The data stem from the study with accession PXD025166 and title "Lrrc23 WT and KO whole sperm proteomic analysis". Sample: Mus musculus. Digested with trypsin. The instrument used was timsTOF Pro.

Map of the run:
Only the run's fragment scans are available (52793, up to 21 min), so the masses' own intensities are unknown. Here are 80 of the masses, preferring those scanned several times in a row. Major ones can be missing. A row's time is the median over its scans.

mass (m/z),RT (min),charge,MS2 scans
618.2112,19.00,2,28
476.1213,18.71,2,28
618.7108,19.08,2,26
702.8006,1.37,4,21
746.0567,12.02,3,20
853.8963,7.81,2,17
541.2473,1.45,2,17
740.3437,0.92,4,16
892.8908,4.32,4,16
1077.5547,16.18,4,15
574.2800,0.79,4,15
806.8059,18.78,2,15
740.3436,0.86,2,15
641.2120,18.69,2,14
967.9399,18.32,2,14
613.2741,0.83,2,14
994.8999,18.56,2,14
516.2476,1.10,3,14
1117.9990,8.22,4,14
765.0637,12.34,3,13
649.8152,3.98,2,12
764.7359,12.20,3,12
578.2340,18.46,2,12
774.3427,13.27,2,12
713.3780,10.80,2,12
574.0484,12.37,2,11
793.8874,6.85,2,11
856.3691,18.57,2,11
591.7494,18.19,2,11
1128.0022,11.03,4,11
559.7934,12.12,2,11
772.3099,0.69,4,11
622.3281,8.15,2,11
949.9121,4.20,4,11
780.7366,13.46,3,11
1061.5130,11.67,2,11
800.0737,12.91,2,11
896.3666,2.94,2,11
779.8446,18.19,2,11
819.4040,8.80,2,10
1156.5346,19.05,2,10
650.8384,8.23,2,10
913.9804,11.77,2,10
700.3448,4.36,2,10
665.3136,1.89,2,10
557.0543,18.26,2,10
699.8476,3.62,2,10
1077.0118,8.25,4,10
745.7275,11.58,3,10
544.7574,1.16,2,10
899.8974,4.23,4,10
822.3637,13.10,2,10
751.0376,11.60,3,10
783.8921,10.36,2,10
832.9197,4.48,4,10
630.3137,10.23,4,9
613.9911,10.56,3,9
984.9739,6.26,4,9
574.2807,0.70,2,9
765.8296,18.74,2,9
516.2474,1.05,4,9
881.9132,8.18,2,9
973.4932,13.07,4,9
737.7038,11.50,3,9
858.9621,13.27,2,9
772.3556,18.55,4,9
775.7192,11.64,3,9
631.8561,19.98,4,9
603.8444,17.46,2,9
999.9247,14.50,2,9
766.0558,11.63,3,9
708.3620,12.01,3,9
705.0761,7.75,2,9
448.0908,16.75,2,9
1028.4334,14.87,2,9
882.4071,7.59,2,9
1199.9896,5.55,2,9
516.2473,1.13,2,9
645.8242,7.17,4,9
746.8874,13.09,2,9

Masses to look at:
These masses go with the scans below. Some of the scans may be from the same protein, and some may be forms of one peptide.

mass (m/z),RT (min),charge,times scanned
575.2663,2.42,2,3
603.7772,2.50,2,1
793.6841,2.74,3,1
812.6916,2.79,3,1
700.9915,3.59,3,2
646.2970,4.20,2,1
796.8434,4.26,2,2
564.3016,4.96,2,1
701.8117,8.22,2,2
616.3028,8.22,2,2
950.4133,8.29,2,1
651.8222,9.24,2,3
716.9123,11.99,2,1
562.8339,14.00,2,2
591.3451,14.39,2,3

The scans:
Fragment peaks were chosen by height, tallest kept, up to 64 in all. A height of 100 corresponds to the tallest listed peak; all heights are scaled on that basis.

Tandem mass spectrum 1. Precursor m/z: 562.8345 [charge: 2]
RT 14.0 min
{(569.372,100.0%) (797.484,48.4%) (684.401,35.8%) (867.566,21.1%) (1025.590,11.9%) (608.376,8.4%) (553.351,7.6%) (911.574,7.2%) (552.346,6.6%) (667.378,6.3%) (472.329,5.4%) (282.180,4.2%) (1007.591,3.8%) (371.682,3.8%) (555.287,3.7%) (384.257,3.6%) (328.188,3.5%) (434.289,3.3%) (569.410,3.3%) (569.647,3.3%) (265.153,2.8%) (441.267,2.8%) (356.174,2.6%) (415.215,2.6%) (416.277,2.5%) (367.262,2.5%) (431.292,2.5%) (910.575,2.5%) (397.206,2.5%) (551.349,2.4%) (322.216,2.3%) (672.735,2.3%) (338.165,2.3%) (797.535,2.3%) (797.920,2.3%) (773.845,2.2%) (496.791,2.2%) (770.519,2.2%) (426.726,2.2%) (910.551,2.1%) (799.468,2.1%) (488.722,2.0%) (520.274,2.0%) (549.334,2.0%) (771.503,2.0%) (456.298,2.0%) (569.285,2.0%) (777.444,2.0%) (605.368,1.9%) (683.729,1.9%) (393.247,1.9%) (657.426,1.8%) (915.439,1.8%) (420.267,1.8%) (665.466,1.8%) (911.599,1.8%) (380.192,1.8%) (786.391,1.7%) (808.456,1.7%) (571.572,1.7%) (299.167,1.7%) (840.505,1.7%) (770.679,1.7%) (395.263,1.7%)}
Hits:
  VDILDPALLR (0.99)
Fragment annotation:
  282.180 internal PAL
  328.188 b3
  384.257 y3-NH3
  395.263 internal PALL
  397.206 internal LDPA
  441.267 b4
  472.329 y4
  552.346 y5-NH3
  569.372 y5
  667.378 y6-NH3
  684.401 y6
  797.484 y7
  910.575 y8
  1007.591 y9-H2O
  1025.590 y9

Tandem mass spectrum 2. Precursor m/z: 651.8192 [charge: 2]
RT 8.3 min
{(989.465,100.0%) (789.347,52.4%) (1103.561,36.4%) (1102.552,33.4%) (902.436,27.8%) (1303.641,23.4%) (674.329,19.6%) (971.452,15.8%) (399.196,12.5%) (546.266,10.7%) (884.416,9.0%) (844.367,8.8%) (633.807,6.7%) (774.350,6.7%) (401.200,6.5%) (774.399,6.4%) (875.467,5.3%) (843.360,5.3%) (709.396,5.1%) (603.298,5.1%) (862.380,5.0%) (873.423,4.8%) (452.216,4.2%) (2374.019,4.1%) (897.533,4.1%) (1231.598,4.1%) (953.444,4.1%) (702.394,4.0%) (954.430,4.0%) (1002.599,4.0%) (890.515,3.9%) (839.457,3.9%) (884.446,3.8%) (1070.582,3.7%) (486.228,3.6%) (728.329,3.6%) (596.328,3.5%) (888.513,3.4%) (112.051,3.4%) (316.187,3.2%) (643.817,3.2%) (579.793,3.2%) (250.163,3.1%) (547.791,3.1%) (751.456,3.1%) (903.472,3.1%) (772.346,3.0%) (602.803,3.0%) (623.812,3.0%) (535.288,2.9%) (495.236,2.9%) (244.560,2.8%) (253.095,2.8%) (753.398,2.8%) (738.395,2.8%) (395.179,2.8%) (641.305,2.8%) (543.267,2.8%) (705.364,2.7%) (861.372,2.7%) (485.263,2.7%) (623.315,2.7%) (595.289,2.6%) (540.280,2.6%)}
Hits:
  AELSLDQFHDK (0.99)
Fragment annotation:
  253.095 internal HD
  395.179 y6^2
  399.196 y3
  401.200 b4
  486.228 y8-H2O^2
  495.236 y8^2
  543.267 y9-NH3^2
  546.266 y4
  674.329 y5
  789.347 y6
  884.416 y7-H2O
  902.436 y7
  971.452 y8-H2O
  989.465 y8
  1102.552 y9
  1103.561 y9 iso1
  1231.598 y10

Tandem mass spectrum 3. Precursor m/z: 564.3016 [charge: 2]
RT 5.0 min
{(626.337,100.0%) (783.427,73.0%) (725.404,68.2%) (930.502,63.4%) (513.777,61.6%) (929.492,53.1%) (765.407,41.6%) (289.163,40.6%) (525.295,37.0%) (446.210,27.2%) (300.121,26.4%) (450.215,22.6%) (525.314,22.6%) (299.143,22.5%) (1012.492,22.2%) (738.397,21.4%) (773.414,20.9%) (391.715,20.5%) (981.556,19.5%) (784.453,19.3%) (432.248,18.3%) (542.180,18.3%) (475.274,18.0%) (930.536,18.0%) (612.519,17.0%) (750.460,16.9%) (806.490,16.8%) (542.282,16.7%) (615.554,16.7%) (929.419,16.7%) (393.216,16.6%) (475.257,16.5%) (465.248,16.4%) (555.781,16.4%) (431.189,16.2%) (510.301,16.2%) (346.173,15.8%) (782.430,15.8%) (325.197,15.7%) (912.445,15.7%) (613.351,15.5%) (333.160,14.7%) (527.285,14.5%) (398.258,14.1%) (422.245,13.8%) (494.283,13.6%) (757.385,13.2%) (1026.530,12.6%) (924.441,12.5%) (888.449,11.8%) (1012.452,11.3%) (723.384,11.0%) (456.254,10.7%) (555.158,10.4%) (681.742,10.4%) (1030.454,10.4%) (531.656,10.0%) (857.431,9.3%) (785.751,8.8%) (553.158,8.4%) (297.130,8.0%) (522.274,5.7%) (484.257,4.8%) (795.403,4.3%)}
Hits:
  TPFGVTHVNR (0.99)
Fragment annotation:
  289.163 y2
  346.173 b3
  391.715 y7^2
  456.254 y8-H2O^2
  465.248 y8^2
  484.257 b5-H2O
  513.777 y9^2
  525.295 y4
  555.781 parent-NH3^2
  626.337 y5
  725.404 y6
  765.407 y7-NH3
  782.430 y7
  929.492 y8
  1026.530 y9

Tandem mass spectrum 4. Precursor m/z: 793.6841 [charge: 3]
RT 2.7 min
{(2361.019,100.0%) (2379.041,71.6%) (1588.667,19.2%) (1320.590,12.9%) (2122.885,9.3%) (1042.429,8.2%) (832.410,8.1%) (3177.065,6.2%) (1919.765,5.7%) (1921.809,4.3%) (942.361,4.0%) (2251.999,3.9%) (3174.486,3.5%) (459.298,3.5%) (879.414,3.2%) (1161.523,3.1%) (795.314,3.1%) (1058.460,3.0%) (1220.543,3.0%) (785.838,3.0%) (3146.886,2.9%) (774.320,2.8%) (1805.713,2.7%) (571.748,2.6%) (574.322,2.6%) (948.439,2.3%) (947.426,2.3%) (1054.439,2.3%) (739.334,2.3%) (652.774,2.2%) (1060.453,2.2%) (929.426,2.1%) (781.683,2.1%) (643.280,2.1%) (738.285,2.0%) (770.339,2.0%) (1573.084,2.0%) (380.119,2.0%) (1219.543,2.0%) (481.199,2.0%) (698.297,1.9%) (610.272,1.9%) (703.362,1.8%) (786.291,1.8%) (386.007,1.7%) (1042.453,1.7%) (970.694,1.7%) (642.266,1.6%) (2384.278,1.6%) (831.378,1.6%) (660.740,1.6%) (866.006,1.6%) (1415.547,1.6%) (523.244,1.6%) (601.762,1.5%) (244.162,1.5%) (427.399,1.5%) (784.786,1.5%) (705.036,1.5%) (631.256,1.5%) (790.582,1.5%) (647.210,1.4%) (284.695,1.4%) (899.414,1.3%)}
Hits:
  QKSDAEEDGVTGSQDEEDSKPK (0.90)
Fragment annotation:
  244.162 y2
  459.298 y4
  571.748 b11-H2O^2
  574.322 y5
  601.762 y11-NH3^2
  610.272 y11^2
  642.266 b6-NH3
  652.774 b13^2
  703.362 y6
  770.339 b7-H2O
  774.320 b15^2
  832.410 y7
  929.426 y8-H2O
  942.361 b9-H2O
  947.426 y8
  1042.429 b10-NH3
  1058.460 y9-NH3
  1219.543 y11
  1320.590 y12
  1805.713 b17
  2122.885 y20
  2379.041 parent

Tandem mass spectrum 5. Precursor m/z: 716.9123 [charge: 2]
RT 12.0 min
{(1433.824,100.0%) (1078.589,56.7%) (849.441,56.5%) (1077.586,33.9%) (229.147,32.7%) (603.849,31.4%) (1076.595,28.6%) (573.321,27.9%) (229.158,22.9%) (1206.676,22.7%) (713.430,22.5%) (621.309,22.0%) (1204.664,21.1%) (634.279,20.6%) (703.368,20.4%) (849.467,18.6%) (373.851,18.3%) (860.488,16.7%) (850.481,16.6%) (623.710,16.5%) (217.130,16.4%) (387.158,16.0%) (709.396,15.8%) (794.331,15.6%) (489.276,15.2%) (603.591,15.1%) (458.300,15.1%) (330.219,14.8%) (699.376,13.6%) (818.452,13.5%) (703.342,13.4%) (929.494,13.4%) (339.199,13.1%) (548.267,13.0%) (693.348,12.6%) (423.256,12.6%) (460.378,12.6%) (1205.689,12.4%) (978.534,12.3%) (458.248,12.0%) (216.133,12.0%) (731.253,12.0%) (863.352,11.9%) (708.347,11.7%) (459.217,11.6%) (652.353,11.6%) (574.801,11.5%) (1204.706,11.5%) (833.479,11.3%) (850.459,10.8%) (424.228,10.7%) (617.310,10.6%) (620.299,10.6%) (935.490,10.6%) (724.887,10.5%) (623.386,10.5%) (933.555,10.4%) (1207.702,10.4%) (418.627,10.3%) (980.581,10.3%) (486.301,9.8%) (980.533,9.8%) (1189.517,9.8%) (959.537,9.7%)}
Hits:
  LNKPFLFDTKPL (0.99)
Fragment annotation:
  229.158 y2
  339.199 b3-NH3
  458.300 y4
  573.321 y5
  703.368 y6-NH3
  713.430 b6
  833.479 y7
  860.488 b7
  980.533 y8
  1076.595 b9
  1077.586 y9
  1204.664 b10
  1205.689 y10

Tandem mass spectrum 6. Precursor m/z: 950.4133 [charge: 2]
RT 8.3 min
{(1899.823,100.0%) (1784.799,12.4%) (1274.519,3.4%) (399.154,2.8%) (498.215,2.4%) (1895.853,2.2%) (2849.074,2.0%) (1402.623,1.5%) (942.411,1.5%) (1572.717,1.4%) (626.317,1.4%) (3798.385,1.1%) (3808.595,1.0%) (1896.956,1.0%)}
Hits:
  DPDAVKPDDWDEDAPSK (0.90)
Fragment annotation:
  399.154 b4
  498.215 b5
  626.317 b6
  1274.519 y11
  1402.623 y12
  1572.717 y14
  1784.799 y16
  1899.823 parent

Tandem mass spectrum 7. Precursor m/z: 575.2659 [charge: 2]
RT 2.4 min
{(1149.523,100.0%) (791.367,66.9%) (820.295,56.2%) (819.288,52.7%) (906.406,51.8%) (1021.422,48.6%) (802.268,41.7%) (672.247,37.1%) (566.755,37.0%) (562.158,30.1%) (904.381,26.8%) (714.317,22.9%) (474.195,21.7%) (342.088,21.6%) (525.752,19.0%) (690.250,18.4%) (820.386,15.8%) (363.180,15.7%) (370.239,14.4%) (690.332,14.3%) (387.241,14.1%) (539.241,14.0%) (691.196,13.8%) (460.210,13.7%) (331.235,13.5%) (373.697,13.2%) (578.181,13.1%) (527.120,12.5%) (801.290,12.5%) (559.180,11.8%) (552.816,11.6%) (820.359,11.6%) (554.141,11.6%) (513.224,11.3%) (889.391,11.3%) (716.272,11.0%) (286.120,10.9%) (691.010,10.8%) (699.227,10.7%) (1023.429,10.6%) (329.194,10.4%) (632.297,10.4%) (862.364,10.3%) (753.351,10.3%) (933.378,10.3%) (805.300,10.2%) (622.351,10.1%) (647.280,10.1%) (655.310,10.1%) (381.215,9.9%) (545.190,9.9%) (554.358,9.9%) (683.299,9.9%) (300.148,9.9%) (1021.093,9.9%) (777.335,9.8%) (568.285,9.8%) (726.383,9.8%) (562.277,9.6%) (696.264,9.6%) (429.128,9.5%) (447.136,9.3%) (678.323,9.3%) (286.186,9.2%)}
Hits:
  KDDTDDEIAK (0.99)
Fragment annotation:
  331.235 y3
  447.136 internal DDTD
  460.210 b4
  566.755 parent-NH3^2
  672.247 b6-H2O
  690.250 b6
  690.332 y6
  791.367 y7
  801.290 b7-H2O
  802.268 b7-NH3
  819.288 b7
  889.391 y8-NH3
  906.406 y8
  1021.422 y9
  1149.523 parent

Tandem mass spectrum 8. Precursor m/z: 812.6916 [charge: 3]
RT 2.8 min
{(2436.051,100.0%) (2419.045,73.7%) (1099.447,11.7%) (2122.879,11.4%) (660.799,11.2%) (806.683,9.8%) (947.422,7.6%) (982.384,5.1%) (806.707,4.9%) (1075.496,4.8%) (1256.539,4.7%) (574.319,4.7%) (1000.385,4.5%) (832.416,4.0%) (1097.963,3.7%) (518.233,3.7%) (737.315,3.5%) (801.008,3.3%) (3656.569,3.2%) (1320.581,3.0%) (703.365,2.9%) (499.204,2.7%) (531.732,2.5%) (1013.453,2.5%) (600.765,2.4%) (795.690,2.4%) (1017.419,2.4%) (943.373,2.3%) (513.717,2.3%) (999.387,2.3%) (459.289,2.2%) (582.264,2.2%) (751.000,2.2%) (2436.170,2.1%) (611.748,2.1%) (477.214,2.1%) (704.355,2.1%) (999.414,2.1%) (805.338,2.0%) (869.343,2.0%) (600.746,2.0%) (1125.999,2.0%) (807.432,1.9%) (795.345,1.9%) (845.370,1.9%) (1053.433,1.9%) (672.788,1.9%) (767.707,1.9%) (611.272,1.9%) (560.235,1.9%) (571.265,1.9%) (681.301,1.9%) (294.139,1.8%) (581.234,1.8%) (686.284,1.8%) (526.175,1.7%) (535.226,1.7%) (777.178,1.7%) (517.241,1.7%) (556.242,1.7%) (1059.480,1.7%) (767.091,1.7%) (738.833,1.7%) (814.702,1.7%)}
Relative to scan 4, this peptide measures about 57.02 Da heavier. The peaks in common include scan 4's y4, y5, y6, y7, y8, y12 and y20. Shifted by that mass, divided by the ion's charge: scan 4's b13^2 to 681.301.
Hits:
  (cam)-QKSDAEEDGVTGSQDEEDSKPK (0.80)
Fragment annotation:
  294.139 b5^2
  459.289 y4
  574.319 y5
  600.746 b11-NH3^2
  660.799 y12^2
  672.788 b13-NH3^2
  681.301 b13^2
  703.365 y6
  738.833 y14^2
  751.000 y21^3
  806.683 parent-H2O^3
  832.416 y7
  845.370 b7
  943.373 b8-NH3
  947.422 y8
  999.414 b9-H2O
  1000.385 b9-NH3
  1017.419 b9
  1053.433 y20-NH3^2
  1075.496 y9
  1099.447 b10-NH3
  1125.999 y21^2
  1256.539 b12-H2O
  1320.581 y12
  2122.879 y20
  2436.051 parent

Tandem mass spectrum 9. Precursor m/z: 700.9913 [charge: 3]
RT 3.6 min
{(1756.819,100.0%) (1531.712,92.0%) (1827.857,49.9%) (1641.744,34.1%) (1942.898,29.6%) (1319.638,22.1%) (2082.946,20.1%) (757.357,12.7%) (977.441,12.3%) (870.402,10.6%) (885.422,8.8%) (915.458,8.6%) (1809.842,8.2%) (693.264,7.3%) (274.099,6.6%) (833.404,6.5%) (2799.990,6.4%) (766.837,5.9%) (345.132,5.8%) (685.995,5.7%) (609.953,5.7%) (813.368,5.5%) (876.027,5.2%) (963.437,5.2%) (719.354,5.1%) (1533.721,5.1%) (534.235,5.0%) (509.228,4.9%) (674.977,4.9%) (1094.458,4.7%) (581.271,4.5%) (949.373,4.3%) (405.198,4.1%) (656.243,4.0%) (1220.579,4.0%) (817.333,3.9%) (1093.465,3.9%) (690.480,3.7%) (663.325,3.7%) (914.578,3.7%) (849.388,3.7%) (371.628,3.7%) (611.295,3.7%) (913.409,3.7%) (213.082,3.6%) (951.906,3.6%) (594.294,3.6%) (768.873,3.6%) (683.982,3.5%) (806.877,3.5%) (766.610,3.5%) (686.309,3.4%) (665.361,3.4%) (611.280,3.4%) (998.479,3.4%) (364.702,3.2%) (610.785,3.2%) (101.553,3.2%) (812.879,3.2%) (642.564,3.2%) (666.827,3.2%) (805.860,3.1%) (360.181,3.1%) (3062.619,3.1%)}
Hits:
  (cam)-TDAPQPDVKDEEGKEEEK (0.70)
  TD(cam)APQPDVKDEEGKEEEK (0.15)
Fragment annotation, assuming the first:
  274.099 b2
  360.181 y6^2
  405.198 y3
  534.235 y4
  609.953 y16^3
  610.785 y10^2
  665.361 internal PQPDVK
  719.354 y6
  757.357 y13-H2O^2
  870.402 y15-NH3^2
  913.409 b16^2
  963.437 y17-NH3^2
  977.441 y8
  1220.579 y10
  1319.638 y11
  1531.712 y13
  1641.744 y14-H2O
  1756.819 y15
  1809.842 y16-H2O
  1827.857 y16
  1942.898 y17

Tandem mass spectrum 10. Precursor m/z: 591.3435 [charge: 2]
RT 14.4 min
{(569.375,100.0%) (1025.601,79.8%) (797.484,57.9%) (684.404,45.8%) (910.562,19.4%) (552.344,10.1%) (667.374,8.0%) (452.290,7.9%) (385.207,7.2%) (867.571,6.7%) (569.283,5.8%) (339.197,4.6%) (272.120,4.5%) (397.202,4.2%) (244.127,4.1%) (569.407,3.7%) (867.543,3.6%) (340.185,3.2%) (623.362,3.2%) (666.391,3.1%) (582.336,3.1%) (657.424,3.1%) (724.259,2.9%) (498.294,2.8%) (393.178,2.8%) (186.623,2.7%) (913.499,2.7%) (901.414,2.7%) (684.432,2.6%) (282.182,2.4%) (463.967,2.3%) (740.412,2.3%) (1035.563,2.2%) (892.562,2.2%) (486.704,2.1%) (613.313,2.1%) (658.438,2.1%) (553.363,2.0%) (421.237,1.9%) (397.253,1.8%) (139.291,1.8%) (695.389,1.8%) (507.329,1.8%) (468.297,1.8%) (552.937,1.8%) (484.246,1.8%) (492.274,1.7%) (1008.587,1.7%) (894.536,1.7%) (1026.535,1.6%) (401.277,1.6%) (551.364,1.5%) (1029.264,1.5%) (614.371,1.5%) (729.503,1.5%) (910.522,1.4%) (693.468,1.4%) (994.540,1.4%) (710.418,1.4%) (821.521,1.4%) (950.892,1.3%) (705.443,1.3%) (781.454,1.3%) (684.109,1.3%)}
Against scan 1, the neutral mass is about 57.02 Da heavier. Recurring here: scan 1's y5, y6, y7, y8 and y9. Shifted by that mass: that scan's b3 to 385.207, b4 to 498.294.
Hits:
  (cam)-VDILDPALLR (0.85)
Fragment annotation:
  244.127 a2
  272.120 b2
  282.182 internal PAL
  385.207 b3
  498.294 b4
  552.344 y5-NH3
  569.375 y5
  582.336 parent-H2O^2
  613.313 b5
  666.391 y6-H2O
  667.374 y6-NH3
  684.404 y6
  797.484 y7
  892.562 y8-H2O
  910.562 y8
  1008.587 y9-NH3
  1025.601 y9

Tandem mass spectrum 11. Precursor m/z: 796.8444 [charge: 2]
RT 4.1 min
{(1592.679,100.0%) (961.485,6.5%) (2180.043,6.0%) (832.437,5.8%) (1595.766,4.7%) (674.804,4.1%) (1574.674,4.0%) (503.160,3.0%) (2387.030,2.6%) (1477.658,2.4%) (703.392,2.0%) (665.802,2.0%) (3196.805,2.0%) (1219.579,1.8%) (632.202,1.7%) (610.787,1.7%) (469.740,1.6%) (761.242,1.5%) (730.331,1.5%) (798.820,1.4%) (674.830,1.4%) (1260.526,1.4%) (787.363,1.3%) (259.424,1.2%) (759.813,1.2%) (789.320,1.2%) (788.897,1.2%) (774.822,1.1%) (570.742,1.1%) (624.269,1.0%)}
Hits:
  DEEEEEEKLEE(cam)K (0.50)
  DEEEEEEKLE(cam)EK (0.10)
  DEEEEEEK(cam)LEEK (0.10)
Fragment annotation, assuming the first:
  503.160 b4
  632.202 b5
  665.802 y10-H2O^2
  674.804 y10^2
  703.392 y5
  730.331 y11-H2O^2
  761.242 b6
  832.437 y6
  961.485 y7
  1219.579 y9
  1260.526 b10
  1477.658 y11
  1592.679 parent

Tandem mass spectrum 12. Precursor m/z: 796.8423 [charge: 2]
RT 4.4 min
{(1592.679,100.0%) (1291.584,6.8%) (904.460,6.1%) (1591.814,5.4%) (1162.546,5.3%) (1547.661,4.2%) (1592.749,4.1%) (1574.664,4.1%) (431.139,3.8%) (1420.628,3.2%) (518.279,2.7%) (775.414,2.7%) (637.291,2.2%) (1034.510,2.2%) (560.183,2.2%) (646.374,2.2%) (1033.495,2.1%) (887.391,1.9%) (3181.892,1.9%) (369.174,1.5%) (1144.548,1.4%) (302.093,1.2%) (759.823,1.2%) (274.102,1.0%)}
Hits:
  (cam)-DEEEEEEKLEEK (0.80)
  D(cam)EEEEEEKLEEK (0.10)
Fragment annotation, assuming the first:
  274.102 a2
  302.093 b2
  431.139 b3
  518.279 y4
  560.183 b4
  637.291 y10-H2O^2
  646.374 y5
  775.414 y6
  904.460 y7
  1033.495 y8
  1162.546 y9
  1291.584 y10
  1420.628 y11
  1592.679 parent

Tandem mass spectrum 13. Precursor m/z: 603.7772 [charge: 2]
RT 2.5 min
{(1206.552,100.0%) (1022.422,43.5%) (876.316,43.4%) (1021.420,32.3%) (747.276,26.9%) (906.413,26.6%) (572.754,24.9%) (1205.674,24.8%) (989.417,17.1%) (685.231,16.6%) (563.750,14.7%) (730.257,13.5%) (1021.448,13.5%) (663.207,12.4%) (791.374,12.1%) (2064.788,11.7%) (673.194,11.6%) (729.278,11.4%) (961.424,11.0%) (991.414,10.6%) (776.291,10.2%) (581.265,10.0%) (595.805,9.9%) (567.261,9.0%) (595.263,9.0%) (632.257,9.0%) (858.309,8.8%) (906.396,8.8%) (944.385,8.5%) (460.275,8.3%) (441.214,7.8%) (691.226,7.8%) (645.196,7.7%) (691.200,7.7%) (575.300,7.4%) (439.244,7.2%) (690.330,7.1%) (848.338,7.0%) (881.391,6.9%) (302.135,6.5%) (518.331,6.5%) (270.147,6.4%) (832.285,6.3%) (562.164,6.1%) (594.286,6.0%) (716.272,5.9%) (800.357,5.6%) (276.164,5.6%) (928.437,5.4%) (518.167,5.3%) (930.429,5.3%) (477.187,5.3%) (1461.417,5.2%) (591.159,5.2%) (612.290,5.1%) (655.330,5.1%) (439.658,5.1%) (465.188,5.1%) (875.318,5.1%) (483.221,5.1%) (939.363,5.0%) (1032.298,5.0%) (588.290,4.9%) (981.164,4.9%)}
Against scan 7, this peptide measures about 57.02 Da heavier. Recurring here: that scan's y6, y7, y8 and y9. Moved by the same mass: scan 7's b6 to 747.276, b7 to 876.316.
Hits:
  (cam)-KDDTDDEIAK (0.60)
  K(cam)DDTDDEIAK (0.25)
Fragment annotation, assuming the first:
  460.275 y4
  575.300 y5
  595.263 parent-NH3^2
  632.257 b5
  690.330 y6
  729.278 b6-H2O
  730.257 b6-NH3
  747.276 b6
  791.374 y7
  858.309 b7-H2O
  876.316 b7
  906.413 y8
  989.417 b8
  1021.420 y9

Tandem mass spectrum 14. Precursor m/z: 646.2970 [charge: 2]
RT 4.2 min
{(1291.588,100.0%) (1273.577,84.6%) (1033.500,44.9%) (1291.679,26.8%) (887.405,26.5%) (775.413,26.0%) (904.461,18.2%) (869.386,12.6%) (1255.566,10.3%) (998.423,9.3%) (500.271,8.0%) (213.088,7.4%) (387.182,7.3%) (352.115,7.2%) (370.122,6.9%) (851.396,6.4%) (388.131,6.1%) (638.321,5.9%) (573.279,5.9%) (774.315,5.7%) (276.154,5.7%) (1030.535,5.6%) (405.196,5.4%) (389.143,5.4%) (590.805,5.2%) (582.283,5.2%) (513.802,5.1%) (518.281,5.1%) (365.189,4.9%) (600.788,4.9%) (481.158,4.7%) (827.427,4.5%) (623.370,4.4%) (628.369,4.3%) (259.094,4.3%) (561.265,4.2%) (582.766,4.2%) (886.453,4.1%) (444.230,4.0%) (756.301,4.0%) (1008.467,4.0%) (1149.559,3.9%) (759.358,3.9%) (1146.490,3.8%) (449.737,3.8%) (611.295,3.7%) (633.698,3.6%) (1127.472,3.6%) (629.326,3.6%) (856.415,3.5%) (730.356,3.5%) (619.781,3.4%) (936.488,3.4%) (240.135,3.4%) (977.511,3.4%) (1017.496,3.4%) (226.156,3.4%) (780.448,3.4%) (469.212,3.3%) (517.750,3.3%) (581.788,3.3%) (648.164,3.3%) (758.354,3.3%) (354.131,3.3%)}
Hits:
  EEEEEKLEEK (0.99)
Fragment annotation:
  259.094 b2
  276.154 y2
  370.122 b3-H2O
  387.182 y3-H2O
  388.131 b3
  405.196 y3
  444.230 y7-NH3^2
  500.271 y4-H2O
  518.281 y4
  581.788 y9^2
  628.369 y5-H2O
  756.301 b6-H2O
  774.315 b6
  775.413 y6
  869.386 b7-H2O
  886.453 y7-H2O
  887.405 b7
  904.461 y7
  998.423 b8-H2O
  1033.500 y8
  1127.472 b9-H2O
  1291.588 parent

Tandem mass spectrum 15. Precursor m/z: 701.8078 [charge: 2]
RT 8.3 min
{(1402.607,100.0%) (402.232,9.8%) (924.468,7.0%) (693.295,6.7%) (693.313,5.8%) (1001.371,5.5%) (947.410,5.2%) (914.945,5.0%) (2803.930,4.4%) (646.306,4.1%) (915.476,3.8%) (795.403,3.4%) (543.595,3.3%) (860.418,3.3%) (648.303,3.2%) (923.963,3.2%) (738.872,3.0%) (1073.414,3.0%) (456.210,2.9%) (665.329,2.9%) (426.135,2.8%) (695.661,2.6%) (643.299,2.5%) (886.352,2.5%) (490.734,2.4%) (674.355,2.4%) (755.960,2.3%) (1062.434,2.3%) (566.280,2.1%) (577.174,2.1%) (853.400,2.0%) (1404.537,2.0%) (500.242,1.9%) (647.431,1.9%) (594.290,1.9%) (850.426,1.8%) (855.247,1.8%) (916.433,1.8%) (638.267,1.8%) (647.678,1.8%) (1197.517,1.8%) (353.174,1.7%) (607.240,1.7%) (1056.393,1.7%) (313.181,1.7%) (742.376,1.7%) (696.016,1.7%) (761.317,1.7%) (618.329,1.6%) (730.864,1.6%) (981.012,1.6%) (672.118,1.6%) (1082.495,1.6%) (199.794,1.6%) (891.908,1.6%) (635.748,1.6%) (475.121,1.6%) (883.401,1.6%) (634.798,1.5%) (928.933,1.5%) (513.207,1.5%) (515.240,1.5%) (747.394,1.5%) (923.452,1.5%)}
Hits:
  KPDDWDEDAPSK (0.99)
Fragment annotation:
  313.181 a3
  402.232 y4
  456.210 b4
  500.242 y5-NH3
  646.306 y6
  693.295 parent-NH3^2
  761.317 y7
  886.352 b7
  947.410 y8
  1001.371 b8
  1062.434 y9
  1402.607 parent

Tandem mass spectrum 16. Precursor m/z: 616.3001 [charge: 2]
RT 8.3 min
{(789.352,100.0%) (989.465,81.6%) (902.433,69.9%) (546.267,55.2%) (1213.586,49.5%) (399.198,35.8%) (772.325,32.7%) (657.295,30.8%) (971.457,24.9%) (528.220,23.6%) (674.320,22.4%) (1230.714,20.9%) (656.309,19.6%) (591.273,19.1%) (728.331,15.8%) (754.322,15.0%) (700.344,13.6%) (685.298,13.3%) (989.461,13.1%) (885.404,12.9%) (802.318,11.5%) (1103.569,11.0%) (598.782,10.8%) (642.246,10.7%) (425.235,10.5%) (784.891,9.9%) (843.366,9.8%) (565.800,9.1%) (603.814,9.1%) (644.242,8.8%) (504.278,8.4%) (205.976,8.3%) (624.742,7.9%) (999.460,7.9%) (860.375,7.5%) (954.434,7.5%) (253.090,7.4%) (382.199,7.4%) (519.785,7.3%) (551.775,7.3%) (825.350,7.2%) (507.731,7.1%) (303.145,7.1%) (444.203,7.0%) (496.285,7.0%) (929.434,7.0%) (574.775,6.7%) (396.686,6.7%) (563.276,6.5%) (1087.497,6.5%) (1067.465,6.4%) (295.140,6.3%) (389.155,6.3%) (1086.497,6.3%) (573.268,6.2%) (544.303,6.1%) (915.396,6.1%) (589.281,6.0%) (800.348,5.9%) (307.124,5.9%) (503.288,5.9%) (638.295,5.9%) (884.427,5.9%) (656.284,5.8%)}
Relative to scan 2, the neutral mass is about 71.04 Da lighter. The peaks in common include that scan's y3, y4, y5, y6, y7 and y8.
Hits:
  ELSLDQFHDK (0.99)
Fragment annotation:
  399.198 y3
  425.235 b4-H2O
  528.220 internal DQFH
  546.267 y4
  551.775 y9^2
  656.309 y5-H2O
  657.295 y5-NH3
  674.320 y5
  772.325 y6-NH3
  789.352 y6
  884.427 y7-H2O
  885.404 y7-NH3
  902.433 y7
  971.457 y8-H2O
  989.465 y8
  1067.465 b9-H2O

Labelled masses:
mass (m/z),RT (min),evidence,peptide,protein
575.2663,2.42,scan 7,KDDTDDEIAK,Canx
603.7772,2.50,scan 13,(cam)-KDDTDDEIAK (site uncertain),Canx
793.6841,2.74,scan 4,QKSDAEEDGVTGSQDEEDSKPK,Canx
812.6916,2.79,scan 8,(cam)-QKSDAEEDGVTGSQDEEDSKPK (uncertain),"Canx, if the peptide is right"
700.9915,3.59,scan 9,(cam)-TDAPQPDVKDEEGKEEEK (site uncertain),Canx
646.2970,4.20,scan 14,EEEEEKLEEK,Canx
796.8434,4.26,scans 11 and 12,(cam)-DEEEEEEKLEEK (site uncertain),Canx
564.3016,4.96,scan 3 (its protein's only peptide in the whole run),TPFGVTHVNR,Rsph9 (rests on one peptide)
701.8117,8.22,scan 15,KPDDWDEDAPSK,Canx
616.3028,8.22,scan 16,ELSLDQFHDK,Canx
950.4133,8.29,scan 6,DPDAVKPDDWDEDAPSK,Canx
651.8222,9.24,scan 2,AELSLDQFHDK,Canx
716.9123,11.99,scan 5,LNKPFLFDTKPL,Canx
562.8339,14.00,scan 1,VDILDPALLR,Psmc3
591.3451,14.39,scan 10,(cam)-VDILDPALLR,Psmc3

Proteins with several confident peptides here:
- Scans 2, 4, 5, 6, 7, 9, 12, 13, 14, 15 and 16: 10 peptides of Calnexin (Canx, P35564). These scans cover residues 91-100, 136-147, 173-183, 296-312, 518-535 and 539-572 of its 591 residues. Scans 8 and 11 may belong here too.